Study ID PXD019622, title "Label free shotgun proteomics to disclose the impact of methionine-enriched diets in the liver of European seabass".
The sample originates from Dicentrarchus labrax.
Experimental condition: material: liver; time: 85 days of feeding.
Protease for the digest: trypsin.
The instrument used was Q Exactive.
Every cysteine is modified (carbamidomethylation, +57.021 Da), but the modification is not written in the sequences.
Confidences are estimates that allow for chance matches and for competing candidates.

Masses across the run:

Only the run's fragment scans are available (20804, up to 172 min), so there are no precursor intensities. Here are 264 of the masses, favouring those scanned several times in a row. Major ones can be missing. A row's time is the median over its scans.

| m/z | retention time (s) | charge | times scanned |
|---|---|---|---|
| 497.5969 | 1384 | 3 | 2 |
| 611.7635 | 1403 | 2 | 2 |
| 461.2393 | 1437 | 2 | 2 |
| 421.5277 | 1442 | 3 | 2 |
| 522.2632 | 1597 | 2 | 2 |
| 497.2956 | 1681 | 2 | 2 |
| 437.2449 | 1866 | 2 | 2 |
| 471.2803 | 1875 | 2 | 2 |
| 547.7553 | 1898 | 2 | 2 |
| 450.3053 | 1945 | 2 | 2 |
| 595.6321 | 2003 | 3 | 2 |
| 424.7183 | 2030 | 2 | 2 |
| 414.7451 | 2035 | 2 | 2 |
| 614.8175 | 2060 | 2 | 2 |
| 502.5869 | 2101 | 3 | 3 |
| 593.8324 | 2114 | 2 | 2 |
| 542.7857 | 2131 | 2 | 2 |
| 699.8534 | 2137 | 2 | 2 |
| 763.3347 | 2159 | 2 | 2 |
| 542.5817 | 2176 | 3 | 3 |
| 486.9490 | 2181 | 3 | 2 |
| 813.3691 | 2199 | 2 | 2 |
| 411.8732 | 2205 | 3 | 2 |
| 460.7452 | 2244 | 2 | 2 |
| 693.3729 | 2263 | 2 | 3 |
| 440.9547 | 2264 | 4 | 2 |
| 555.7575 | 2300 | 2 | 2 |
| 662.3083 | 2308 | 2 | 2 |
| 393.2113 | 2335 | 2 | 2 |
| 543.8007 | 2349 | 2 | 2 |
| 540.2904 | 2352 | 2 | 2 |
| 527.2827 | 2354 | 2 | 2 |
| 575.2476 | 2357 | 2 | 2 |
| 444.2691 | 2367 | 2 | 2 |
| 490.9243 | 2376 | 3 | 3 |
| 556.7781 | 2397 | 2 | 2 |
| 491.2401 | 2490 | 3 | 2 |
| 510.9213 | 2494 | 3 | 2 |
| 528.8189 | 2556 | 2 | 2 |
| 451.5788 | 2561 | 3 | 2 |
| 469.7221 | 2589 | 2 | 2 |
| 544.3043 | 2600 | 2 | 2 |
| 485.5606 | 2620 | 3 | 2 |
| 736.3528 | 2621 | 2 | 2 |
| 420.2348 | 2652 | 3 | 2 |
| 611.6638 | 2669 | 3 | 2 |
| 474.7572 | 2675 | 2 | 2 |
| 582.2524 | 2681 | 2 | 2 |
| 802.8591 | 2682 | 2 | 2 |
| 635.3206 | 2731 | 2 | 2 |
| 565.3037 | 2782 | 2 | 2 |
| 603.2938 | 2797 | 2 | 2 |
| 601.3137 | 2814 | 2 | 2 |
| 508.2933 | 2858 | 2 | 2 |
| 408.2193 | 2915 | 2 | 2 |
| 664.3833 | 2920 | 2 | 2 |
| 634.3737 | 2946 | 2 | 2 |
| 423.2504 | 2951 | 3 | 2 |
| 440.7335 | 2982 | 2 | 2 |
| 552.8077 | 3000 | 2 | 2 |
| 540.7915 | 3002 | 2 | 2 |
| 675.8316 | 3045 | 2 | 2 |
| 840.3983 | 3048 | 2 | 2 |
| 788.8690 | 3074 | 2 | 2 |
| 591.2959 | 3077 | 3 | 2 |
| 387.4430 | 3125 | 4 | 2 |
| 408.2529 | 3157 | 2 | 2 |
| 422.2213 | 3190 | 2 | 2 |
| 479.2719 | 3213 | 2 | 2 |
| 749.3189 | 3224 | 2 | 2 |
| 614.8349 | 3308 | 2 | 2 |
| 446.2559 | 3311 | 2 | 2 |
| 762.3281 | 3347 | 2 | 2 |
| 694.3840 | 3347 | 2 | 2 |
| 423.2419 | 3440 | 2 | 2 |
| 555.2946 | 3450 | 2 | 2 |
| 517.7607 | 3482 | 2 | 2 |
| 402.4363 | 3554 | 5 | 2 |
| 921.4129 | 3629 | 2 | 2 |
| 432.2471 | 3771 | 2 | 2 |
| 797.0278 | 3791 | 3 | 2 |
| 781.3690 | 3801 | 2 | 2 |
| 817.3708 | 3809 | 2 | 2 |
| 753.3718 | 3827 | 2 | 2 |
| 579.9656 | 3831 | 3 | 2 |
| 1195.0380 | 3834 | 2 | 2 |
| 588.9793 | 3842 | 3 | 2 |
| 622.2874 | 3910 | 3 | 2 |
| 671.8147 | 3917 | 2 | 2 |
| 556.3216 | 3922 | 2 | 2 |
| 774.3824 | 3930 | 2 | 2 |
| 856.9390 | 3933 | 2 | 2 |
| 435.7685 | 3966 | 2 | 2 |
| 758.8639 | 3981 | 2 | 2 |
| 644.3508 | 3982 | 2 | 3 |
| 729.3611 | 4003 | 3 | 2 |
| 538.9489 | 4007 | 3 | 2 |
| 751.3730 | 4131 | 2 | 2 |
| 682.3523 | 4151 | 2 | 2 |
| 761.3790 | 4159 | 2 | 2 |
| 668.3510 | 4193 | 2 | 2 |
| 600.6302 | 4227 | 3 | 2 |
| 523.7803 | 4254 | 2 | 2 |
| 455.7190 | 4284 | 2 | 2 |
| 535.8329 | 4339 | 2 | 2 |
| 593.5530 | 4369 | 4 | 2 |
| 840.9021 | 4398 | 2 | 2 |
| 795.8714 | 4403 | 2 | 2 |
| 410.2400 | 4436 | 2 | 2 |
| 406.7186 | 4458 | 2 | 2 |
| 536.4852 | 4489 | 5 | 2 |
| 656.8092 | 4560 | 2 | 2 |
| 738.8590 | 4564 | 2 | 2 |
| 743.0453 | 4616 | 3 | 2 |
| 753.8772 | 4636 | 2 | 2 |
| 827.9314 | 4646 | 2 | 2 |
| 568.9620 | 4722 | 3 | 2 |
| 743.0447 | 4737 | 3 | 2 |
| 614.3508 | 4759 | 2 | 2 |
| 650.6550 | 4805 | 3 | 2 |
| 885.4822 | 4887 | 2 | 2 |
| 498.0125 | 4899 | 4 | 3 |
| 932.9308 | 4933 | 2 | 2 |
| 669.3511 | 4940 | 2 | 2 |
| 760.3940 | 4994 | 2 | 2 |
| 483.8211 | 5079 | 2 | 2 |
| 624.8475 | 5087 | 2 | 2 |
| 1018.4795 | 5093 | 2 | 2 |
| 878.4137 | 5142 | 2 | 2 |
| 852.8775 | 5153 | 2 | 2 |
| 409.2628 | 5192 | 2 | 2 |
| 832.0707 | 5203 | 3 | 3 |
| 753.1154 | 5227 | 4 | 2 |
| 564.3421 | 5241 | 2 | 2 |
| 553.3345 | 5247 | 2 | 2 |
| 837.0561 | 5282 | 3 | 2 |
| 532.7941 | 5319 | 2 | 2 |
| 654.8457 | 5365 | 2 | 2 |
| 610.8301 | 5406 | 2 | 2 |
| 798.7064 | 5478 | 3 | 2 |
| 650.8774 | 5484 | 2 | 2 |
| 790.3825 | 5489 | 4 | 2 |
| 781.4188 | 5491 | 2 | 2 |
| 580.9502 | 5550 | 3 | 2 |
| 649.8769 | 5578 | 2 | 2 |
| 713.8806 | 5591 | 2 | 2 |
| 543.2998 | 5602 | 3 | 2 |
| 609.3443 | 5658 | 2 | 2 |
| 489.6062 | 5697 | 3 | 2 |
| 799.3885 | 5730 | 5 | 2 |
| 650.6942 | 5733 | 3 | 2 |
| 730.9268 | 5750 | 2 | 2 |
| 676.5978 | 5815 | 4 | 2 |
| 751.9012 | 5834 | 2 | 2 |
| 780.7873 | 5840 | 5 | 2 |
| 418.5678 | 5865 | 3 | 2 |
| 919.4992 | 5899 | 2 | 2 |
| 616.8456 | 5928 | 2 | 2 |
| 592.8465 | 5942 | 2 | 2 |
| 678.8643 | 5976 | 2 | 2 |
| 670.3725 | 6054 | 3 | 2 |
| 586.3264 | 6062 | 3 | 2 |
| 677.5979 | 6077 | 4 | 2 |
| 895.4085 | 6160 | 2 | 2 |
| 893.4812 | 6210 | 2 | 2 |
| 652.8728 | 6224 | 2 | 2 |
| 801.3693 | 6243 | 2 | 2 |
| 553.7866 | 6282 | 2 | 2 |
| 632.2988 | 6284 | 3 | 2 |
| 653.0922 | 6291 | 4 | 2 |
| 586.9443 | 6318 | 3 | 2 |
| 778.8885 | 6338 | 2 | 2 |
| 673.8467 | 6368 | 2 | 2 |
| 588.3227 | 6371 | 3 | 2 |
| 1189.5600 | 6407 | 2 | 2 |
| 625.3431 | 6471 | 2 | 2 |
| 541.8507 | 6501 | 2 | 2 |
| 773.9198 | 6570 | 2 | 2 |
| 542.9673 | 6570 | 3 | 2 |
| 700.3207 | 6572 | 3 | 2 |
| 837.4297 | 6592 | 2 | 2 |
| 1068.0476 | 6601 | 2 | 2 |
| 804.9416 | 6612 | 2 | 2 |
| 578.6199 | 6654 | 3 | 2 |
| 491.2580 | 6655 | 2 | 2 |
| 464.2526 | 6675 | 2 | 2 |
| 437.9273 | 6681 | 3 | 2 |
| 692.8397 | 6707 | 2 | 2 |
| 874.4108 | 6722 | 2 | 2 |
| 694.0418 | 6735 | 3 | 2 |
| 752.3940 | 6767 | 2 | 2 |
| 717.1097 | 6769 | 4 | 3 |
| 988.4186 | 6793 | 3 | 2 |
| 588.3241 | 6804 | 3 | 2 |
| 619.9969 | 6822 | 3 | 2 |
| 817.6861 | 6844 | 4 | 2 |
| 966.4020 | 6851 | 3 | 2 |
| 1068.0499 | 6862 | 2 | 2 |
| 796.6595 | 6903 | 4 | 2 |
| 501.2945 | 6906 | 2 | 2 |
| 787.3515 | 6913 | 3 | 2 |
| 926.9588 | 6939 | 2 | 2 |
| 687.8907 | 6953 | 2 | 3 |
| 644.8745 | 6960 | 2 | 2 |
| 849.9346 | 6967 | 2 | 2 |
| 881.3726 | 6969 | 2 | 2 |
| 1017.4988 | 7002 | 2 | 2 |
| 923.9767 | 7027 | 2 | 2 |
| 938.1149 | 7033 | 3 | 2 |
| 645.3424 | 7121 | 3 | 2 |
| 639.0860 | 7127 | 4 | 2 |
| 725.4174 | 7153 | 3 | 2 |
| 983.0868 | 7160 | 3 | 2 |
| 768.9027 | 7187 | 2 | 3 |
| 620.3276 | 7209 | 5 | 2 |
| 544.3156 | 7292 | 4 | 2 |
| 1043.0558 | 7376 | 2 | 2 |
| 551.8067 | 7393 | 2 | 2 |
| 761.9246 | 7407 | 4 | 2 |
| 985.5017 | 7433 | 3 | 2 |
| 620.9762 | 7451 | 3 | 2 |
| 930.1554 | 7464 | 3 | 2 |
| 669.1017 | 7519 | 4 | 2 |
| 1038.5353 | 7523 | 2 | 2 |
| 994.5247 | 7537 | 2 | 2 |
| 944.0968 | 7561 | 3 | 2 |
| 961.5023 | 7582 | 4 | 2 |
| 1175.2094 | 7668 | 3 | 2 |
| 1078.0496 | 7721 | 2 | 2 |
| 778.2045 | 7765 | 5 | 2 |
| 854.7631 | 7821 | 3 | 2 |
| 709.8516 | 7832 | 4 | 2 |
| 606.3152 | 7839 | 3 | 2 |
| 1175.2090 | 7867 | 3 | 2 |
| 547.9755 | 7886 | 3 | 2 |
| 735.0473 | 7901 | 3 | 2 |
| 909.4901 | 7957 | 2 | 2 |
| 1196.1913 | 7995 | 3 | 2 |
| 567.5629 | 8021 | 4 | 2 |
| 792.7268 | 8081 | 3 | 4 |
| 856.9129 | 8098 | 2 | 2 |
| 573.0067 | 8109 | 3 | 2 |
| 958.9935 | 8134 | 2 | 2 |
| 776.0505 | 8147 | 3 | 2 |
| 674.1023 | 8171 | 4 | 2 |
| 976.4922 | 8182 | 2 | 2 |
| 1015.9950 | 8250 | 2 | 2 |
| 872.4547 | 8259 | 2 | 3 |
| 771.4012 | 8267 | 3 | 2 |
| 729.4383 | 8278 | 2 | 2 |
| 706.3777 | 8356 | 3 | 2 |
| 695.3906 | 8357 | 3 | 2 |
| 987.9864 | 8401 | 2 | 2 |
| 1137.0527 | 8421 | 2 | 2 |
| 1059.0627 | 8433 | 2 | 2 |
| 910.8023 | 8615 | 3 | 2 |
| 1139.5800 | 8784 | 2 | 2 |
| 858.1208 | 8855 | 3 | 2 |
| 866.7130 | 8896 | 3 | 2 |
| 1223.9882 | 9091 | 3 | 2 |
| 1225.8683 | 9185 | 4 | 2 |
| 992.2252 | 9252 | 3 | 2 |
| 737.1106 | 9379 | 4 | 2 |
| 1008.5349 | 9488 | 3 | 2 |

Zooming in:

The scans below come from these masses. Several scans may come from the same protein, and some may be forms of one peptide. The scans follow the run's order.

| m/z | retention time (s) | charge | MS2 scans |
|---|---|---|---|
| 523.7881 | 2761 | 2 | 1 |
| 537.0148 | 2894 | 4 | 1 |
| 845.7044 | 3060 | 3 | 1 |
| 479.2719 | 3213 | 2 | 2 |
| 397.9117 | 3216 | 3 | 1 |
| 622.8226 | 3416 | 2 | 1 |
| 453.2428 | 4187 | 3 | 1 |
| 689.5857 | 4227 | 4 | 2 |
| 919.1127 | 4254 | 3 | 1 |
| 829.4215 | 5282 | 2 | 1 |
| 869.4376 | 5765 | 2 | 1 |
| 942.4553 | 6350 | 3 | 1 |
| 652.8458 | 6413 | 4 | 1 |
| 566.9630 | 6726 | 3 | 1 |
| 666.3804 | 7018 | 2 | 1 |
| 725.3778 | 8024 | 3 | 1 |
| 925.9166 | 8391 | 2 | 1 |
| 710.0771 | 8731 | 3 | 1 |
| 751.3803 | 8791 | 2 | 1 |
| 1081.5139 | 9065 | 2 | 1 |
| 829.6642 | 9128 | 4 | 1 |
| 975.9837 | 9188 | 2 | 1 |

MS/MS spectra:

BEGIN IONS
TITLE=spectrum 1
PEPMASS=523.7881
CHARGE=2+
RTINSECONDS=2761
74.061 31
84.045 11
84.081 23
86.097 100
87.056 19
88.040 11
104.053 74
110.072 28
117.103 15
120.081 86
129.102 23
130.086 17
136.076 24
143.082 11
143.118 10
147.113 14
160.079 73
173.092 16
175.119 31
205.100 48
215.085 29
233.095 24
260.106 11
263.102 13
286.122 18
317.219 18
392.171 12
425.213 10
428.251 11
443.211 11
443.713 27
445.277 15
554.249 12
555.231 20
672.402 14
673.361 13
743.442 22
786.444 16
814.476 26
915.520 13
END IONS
Best candidate: MTAANLQGLK, almost certain, 99%
Assignments:
imm. T 74.061
imm. Q-NH3 84.045
imm. K-NH3 84.081
imm. L/I 86.097
imm. N 87.056
imm. M 104.053
y1-H2O 129.102
y1-NH3 130.086
AA internal 143.082
y1 147.113
TA internal 173.092
a2 205.100
b2-H2O 215.085
b2 233.095
b3-H2O 286.122
y3 317.219
y4-NH3 428.251
y4 445.277
y6 672.402
y7 743.442
y8 814.476
y9 915.520

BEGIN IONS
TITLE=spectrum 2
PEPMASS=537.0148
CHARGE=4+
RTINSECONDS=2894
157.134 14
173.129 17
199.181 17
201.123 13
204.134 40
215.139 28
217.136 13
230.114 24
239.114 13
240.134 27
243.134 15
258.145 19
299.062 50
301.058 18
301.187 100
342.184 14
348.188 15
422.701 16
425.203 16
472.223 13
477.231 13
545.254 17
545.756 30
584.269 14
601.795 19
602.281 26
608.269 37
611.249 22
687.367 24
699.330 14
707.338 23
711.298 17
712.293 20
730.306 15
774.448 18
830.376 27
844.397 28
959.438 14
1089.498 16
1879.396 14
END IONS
Best candidate: TQEKDPMLLSGTHVMEGSGK, almost certain, 99%
Assignments:
y2 204.134
b2 230.114
LSG-H2O internal 240.134
LSG internal 258.145
PML internal 342.184
y4 348.188
y8++ 422.701
KDPM internal 472.223
y5 477.231
y11++ 545.254
b5-H2O 584.269
y12++ 601.795
b5 602.281
y6 608.269
b6 699.330
y7 707.338
b7 830.376
y8 844.397
y11 1089.498

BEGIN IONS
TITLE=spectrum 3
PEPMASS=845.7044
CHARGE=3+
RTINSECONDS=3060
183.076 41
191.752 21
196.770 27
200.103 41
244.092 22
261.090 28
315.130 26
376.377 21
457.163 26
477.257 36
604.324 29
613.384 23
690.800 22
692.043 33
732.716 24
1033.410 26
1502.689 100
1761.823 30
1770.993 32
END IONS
Best candidate: AQDGAAMEMQPLNSDEGADAEEKK, about even, 60%
Assignments:
b2-NH3 183.076
b2 200.103
QD internal 244.092
ME internal 261.090
b3 315.130
y5 604.324
b10 1033.410
y14 1502.689
y16 1761.823

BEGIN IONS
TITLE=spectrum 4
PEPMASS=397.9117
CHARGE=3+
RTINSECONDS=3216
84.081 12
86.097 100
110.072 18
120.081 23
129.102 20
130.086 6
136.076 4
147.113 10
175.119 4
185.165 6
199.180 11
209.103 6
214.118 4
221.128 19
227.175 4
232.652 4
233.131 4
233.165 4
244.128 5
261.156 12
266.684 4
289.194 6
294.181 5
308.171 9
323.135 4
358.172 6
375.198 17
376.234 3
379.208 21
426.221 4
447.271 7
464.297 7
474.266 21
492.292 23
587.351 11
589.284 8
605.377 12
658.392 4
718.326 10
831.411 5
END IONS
Best candidate: GLHALILVNNK, almost certain, 99%
Assignments:
imm. K-NH3 84.081
imm. L/I 86.097
imm. H 110.072
y1-H2O 129.102
y1-NH3 130.086
y1 147.113
LI-CO internal 199.180
HA internal 209.103
VN internal 214.118
LI internal 227.175
y2-NH3 244.128
y2 261.156
y5++ 294.181
b3 308.171
y3-NH3 358.172
y3 375.198
b4 379.208
a5 464.297
y4 474.266
b5 492.292
y5 587.351
b6 605.377
Apparently also in the isolation window: TFLLEYHNR (3+, m/z 398.21): y1 175.119, y3 426.221, y4 589.284, y5 718.326, y6 831.411

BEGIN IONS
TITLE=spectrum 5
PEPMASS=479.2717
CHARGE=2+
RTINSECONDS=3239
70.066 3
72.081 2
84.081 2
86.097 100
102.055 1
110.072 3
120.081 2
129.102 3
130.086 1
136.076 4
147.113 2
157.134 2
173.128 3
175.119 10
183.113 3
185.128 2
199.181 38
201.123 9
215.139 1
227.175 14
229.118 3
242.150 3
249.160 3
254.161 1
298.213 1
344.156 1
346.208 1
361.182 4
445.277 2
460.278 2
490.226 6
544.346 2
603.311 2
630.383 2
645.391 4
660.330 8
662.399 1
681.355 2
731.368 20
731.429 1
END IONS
Best candidate: LLAGLEADR, almost certain, 99%
Assignments:
imm. L/I 86.097
imm. E 102.055
LA-CO internal 157.134
y1 175.119
LA internal 185.128
a2 199.181
b2 227.175
LAG internal 242.150
b3 298.213
y3-NH3 344.156
y3 361.182
y4 490.226
y5 603.311
y6 660.330
y7 731.368

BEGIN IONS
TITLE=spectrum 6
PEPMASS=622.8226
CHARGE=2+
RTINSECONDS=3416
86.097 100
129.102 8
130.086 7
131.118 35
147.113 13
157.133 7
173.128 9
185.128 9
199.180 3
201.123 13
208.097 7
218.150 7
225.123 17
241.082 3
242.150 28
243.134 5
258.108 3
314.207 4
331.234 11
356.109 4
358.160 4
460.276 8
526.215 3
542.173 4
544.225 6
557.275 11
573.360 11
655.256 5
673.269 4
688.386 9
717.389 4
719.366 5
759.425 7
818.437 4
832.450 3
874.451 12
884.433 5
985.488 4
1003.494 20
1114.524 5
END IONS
Best candidate: LQEDADLELAK, almost certain, 99%
Assignments:
imm. L/I 86.097
y1-H2O 129.102
y1-NH3 130.086
y1 147.113
LA-CO internal 157.133
LA internal 185.128
y2-NH3 201.123
y2 218.150
b2-NH3 225.123
b2 242.150
LE internal 243.134
QE internal 258.108
y3-NH3 314.207
y3 331.234
DLE internal 358.160
y4 460.276
y10-H2O++ 557.275
y5 573.360
b6-NH3 655.256
y6 688.386
y7 759.425
y8 874.451
y9-H2O 985.488
y9 1003.494
y10-NH3 1114.524

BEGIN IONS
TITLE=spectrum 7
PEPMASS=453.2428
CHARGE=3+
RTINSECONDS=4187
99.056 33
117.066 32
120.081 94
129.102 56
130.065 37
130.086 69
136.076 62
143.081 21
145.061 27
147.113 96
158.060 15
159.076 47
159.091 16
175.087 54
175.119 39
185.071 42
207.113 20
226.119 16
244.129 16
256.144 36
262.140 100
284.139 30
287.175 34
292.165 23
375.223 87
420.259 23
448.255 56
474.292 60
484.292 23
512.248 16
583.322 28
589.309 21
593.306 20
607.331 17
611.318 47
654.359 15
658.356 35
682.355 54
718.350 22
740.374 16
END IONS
Best candidate: unidentified

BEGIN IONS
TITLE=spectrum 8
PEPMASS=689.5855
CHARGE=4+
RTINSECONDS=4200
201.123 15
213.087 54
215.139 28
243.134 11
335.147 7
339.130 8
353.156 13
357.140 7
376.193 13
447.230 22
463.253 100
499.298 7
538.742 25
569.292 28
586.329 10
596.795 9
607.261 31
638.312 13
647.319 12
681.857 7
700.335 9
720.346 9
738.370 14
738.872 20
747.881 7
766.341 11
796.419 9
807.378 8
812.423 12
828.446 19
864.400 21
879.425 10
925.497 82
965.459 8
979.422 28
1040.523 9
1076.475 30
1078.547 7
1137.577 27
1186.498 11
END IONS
Best candidate: TNHIGHTGFLNTVTVSPDGSLCASGGR, almost certain, 99%
Assignments:
b3-H2O 335.147
b3 353.156
SPDG internal 357.140
y4 376.193
y5 447.230
y11++ 538.742
b11++ 596.795
y6 607.261
b12-H2O++ 638.312
b12++ 647.319
y7 720.346
b14-H2O++ 738.370
b14-H2O++ isotope 738.872
y8 807.378
y9 864.400
b9 965.459
y10 979.422
y11 1076.475
b10 1078.547

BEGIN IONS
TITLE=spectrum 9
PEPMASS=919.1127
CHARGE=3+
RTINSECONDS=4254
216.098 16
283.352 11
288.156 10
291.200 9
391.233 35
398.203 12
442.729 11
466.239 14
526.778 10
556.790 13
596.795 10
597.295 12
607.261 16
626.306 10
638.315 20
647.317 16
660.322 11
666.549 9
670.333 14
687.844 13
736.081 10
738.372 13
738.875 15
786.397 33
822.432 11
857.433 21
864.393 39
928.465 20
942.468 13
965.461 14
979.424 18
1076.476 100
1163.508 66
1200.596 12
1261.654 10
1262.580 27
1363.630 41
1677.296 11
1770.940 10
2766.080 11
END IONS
Same neutral mass as scan 8, at another charge. Recurring here: that scan's b9, b11++, b12++, y6, y9, y10 and y11.
Best candidate: TNHIGHTGFLNTVTVSPDGSLCASGGR, almost certain, 99%
Assignments:
b2 216.098
TVS internal 288.156
b4 466.239
b11++ 596.795
b11++ isotope 597.295
y6 607.261
b12-H2O++ 638.315
b12++ 647.317
b6 660.322
b13-H2O++ 687.844
b14-H2O++ 738.372
b14-H2O++ isotope 738.875
y9 864.393
b9 965.461
y10 979.424
y11 1076.476
y12 1163.508
y13 1262.580
y14 1363.630

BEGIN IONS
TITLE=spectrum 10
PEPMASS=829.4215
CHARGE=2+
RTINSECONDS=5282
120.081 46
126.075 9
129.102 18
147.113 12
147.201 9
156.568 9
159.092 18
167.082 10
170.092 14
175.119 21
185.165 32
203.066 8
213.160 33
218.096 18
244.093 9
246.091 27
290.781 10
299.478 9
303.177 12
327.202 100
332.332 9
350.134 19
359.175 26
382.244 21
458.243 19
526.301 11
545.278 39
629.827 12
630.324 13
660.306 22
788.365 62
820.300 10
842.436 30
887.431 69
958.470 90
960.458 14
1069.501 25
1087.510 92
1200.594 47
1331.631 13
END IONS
Best candidate: LVNMLEAVQDNQQR, almost certain, 99%
Assignments:
y1 175.119
a2 185.165
b2 213.160
NM-CO internal 218.096
QD internal 244.093
NM internal 246.091
y2 303.177
b3 327.202
NML internal 359.175
b4 458.243
y4 545.278
y5 660.306
y6 788.365
y7 887.431
y8 958.470
y9-H2O 1069.501
y9 1087.510
y10 1200.594
y11 1331.631

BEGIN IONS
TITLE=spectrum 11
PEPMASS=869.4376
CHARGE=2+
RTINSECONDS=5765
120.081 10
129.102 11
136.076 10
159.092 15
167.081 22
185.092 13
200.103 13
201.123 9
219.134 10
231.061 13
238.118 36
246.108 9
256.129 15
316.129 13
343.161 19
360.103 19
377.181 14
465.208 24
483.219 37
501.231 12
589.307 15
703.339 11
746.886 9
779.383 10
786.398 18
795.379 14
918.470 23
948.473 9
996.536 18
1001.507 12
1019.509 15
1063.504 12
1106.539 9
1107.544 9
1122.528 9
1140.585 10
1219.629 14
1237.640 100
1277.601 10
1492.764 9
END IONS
Best candidate: SGTPSAPGSPLHSLETSL, highly likely, 90%
Assignments:
PS-H2O internal 167.081
PS internal 185.092
y2-H2O 201.123
y2 219.134
GTP-H2O internal 238.118
b3 246.108
GTP internal 256.129
b4 343.161
b6-H2O 483.219
b6 501.231
PGSPLH internal 589.307
y15++ 746.886
y7 786.398
y9 996.536
y11 1140.585
y12-H2O 1219.629
y12 1237.640
y15 1492.764

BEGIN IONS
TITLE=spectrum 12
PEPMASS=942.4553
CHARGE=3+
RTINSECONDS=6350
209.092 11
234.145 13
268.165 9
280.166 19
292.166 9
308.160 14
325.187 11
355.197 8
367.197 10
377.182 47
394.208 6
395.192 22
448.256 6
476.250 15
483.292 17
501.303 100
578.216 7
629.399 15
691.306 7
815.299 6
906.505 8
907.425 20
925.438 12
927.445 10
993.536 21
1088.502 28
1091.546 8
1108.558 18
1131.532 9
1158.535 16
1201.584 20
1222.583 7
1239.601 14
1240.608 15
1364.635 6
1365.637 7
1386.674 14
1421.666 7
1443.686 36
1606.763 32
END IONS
Best candidate: QPVSVGGSGSSYIYGFMDSNYKPGLSK, highly likely, 90%
Assignments:
b2-NH3 209.092
y2 234.145
PGL internal 268.165
YK internal 292.166
b3-NH3 308.160
b3 325.187
PGLS internal 355.197
b4-H2O 394.208
b4-NH3 395.192
y5-H2O 483.292
y5 501.303
y6 629.399
y8 906.505
b11-H2O 925.438
y9 993.536
b12-H2O 1088.502
y10-NH3 1091.546
y10 1108.558
b13-H2O 1201.584
y11-NH3 1222.583
y11 1239.601
y11 isotope 1240.608
b14-H2O 1364.635
b14-NH3 1365.637
y12 1386.674
b15-H2O 1421.666
y13 1443.686
y14 1606.763

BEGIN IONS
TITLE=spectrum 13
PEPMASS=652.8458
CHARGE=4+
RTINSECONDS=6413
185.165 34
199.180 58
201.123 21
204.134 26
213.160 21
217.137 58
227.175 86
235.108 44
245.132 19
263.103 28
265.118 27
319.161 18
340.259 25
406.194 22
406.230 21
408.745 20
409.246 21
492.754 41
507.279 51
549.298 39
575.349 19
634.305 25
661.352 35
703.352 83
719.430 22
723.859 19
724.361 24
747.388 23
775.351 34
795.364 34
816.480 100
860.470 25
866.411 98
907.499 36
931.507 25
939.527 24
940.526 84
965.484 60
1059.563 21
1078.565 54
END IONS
Best candidate: RVHNPGPPEIFSDAQFPSLLSTAK, highly likely, 90%
Assignments:
y2-NH3 201.123
y4 406.230
y8++ 408.745
y8++ isotope 409.246
b9++ 492.754
b4 507.279
b10++ 549.298
b6 661.352
y7 719.430
b13++ 723.859
b13++ isotope 724.361
y14-H2O++ 747.388
y8 816.480

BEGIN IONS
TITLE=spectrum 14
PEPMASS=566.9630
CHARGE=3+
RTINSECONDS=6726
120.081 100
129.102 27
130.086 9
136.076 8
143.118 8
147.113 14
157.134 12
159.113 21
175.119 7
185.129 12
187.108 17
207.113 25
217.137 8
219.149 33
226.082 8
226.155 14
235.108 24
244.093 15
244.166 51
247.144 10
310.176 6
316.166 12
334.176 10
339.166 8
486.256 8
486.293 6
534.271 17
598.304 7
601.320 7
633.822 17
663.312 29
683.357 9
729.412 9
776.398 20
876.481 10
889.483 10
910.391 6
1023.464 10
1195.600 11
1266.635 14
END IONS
Best candidate: VSFVAGDFFKDELPK, almost certain, 99%
Assignments:
imm. F 120.081
y1-H2O 129.102
y1-NH3 130.086
y1 147.113
a2 159.113
b2 187.108
SF-CO internal 207.113
FV-CO internal 219.149
y2-H2O 226.155
SF internal 235.108
AGD internal 244.093
y2 244.166
FV internal 247.144
b3-H2O 316.166
b3 334.176
KDEL internal 486.256
y4 486.293
y10++ 598.304
y5 601.320
y11++ 633.822
b12-NH3++ 663.312
y12++ 683.357
y6 729.412
y7 876.481
y10 1195.600
y11 1266.635

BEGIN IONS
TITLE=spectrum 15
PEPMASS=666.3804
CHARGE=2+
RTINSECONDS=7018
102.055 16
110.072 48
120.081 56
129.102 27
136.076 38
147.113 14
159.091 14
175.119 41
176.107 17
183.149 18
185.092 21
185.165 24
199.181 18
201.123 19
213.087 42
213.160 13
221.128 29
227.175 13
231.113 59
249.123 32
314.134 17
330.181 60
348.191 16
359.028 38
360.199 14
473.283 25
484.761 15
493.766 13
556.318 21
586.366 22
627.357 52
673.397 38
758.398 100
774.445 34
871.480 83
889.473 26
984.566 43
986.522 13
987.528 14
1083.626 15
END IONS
Best candidate: FTVLLMANGPLR, almost certain, 99%
Assignments:
imm. F 120.081
y1 175.119
VL-CO internal 185.165
LL-CO internal 199.181
TV internal 201.123
VL internal 213.160
a2 221.128
LL internal 227.175
b2-H2O 231.113
b2 249.123
b3-H2O 330.181
b3 348.191
y5 556.318
y6 627.357
y7 758.398
y8 871.480
y9 984.566
y10 1083.626

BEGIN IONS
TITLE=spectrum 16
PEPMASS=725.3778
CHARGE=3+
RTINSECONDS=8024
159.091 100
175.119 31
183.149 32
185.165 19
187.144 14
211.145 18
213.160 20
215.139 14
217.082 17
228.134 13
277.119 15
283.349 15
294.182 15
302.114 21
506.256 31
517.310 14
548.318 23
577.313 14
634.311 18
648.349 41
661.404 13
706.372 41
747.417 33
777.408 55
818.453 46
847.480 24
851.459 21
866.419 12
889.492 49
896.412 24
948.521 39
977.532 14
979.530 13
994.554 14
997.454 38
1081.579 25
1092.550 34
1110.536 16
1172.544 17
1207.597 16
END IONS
Best candidate: VIESTQDLGNDLAAVMTIQR, highly likely, 90%
Assignments:
y1 175.119
a2 185.165
b2 213.160
y4 517.310
y5 648.349
y6 747.417
y7 818.453
y8 889.492
b11 1172.544

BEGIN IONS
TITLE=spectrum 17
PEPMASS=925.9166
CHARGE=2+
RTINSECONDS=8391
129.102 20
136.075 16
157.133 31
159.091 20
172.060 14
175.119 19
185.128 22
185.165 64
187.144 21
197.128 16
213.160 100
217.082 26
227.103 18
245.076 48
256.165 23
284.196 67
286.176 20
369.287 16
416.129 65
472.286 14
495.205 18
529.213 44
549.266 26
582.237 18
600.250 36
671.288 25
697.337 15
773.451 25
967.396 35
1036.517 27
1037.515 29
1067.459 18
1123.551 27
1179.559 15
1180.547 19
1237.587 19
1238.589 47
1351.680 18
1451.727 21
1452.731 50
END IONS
Best candidate: unknown

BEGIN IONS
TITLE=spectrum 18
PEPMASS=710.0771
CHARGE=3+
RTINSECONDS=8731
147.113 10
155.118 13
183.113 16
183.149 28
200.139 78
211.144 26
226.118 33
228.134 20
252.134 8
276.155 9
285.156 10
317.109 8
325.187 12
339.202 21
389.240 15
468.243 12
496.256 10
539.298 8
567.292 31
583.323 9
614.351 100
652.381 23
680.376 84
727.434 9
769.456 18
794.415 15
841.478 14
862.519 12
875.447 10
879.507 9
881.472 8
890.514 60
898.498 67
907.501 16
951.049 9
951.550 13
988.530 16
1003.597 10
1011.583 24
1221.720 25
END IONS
Best candidate: NLPPGPFALPLIGNLPQIEK, almost certain, 99%
Assignments:
y1 147.113
LP-CO internal 183.149
a2 200.139
LP internal 211.144
PQ internal 226.118
b2 228.134
PPG internal 252.134
y2 276.155
IGN internal 285.156
b3 325.187
LPQ internal 339.202
y3 389.240
PQIE internal 468.243
PPGPF internal 496.256
PPGPFA internal 567.292
PGPFAL internal 583.323
y5 614.351
y6 727.434
b8 794.415
y7 841.478
a9 879.507
y8-NH3 881.472
y8 898.498
b9 907.501
y18++ 951.049
y18++ isotope 951.550
y9 1011.583
y11 1221.720

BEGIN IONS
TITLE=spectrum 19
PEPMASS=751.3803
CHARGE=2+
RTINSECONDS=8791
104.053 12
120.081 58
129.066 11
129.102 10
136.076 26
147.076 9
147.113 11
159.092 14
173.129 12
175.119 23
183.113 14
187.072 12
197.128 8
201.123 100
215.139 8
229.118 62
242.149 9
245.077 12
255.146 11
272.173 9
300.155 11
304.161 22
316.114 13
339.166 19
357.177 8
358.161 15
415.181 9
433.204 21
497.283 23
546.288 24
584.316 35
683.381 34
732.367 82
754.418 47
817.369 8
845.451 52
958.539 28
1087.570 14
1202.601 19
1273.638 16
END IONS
Best candidate: DLADELLWIEER, almost certain, 99%
Assignments:
imm. W 159.092
y1 175.119
AD internal 187.072
a2 201.123
b2 229.118
DE internal 245.077
b3 300.155
y2 304.161
ADE internal 316.114
DEL internal 358.161
b4 415.181
y3 433.204
y4 546.288
y5 732.367
y6 845.451
y7 958.539
y8 1087.570
y9 1202.601
y10 1273.638

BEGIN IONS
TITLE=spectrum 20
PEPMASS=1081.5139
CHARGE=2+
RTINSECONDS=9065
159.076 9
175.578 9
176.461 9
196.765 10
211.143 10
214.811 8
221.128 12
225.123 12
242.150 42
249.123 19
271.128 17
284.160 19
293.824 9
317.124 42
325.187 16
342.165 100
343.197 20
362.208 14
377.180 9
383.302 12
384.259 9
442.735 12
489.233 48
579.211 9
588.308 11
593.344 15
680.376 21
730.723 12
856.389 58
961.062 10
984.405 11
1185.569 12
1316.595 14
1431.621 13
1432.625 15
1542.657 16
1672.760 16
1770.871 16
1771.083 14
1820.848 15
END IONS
Best candidate: LQTFLQDMDDFQSWLFK, almost certain, 99%
Assignments:
b2-NH3 225.123
b2 242.150
b3-H2O 325.187
b3 343.197
TFL internal 362.208
QTF internal 377.180
y4 593.344
y5 680.376
y10 1316.595
y11 1431.621
y11 isotope 1432.625
y12-NH3 1542.657
y13 1672.760

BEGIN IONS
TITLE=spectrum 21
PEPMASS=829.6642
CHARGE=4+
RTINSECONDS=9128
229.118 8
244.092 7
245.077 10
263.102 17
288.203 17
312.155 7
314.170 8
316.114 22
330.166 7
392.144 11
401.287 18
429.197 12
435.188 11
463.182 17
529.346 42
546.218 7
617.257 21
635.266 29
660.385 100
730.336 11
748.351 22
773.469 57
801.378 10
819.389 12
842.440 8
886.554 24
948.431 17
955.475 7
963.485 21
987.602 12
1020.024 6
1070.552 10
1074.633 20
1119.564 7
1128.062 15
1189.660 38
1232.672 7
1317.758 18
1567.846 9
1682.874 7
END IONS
Best candidate: EAFDNAIAELDTLSEESYKDSTLIMQLLR, highly likely, 90%
Assignments:
LD internal 229.118
FD internal 263.102
y2 288.203
LDT-H2O internal 312.155
IAE internal 314.170
LDT internal 330.166
y3 401.287
AELD internal 429.197
a4 435.188
b4 463.182
y4 529.346
y5 660.385
y6 773.469
y7 886.554
y8 987.602
y9 1074.633
y10 1189.660
y11 1317.758
y13 1567.846

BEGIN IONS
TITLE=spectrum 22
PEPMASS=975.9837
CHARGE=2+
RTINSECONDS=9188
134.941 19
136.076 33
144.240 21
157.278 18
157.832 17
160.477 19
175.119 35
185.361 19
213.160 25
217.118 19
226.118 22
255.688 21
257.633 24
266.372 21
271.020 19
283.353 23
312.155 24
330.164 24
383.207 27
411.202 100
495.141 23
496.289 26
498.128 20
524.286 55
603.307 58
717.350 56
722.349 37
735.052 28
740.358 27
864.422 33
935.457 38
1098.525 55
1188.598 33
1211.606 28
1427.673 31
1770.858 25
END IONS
Best candidate: (-17.03)-QWLIDTLYAFNGGNVEK, almost certain, 99%
Assignments:
imm. Y 136.076
IDT-H2O internal 312.155
IDT internal 330.164
a3 383.207
b3 411.202
a4 496.289
b4 524.286
y6 603.307
y7 717.350
b6-H2O 722.349
b6 740.358
y8 864.422
y9 935.457
y10 1098.525
y11 1211.606
y13 1427.673

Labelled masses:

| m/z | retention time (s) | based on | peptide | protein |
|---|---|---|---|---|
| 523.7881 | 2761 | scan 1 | MTAANLQGLK | dcn |
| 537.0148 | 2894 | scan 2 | TQEKDPMLLSGTHVMEGSGK | atp2b1a |
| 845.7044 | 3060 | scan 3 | AQDGAAMEMQPLNSDEGADAEEKK (uncertain) | atp2b1a, if the peptide is right |
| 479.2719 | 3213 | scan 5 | LLAGLEADR | selenide, water dikinase (A0A8C4E5E9) |
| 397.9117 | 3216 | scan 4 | GLHALILVNNK | dcn |
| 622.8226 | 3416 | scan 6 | LQEDADLELAK | EIF3J |
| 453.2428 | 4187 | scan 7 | unknown | - |
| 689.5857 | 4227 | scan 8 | TNHIGHTGFLNTVTVSPDGSLCASGGR | rack1 |
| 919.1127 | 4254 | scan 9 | TNHIGHTGFLNTVTVSPDGSLCASGGR | rack1 |
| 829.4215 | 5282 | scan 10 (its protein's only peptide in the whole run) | LVNMLEAVQDNQQR | cavin2a (rests on one peptide) |
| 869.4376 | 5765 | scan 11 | SGTPSAPGSPLHSLETSL | atp2b1a |
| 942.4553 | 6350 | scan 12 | QPVSVGGSGSSYIYGFMDSNYKPGLSK | Proteasome subunit beta (A0A8P4G2U1) |
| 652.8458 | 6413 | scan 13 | RVHNPGPPEIFSDAQFPSLLSTAK | CDV3 |
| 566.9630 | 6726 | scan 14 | VSFVAGDFFKDELPK | asmtl |
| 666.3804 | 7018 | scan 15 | FTVLLMANGPLR | Proliferation-associated 2G4, b (A0A8C4ETN3) |
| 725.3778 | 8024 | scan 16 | VIESTQDLGNDLAAVMTIQR | Spectrin beta chain (A0A8C4ES72) |
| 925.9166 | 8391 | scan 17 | unknown | - |
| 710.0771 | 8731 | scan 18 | NLPPGPFALPLIGNLPQIEK | Cytochrome P450 2G1 (A0A8C4ENN1) |
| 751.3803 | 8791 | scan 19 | DLADELLWIEER | Spectrin beta chain (A0A8C4ES72) |
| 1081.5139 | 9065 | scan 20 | LQTFLQDMDDFQSWLFK | Spectrin beta chain (A0A8C4ES72) |
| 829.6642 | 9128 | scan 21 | EAFDNAIAELDTLSEESYKDSTLIMQLLR | 14-3-3 protein epsilon (A0A8C4E4C8) |
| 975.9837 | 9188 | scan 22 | (-17.03)-QWLIDTLYAFNGGNVEK | psmd13 |

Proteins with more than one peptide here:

- Scans 1 and 4: 2 peptides of Decorin (dcn, A0A8C4P0V5). These scans cover residues 106-116 and 236-245 of its 361 residues.
- Scans 2 and 11: 2 peptides of Calcium-transporting ATPase (atp2b1a, A0A8C4IC83). These scans cover residues 249-268 and 1230-1247 of its 1247 residues. Scan 3 may belong here too.
- Scans 16, 19 and 20: 3 peptides of Spectrin beta chain (A0A8C4ES72). These scans cover residues 978-997, 1065-1081 and 1493-1504 of its 2347 residues.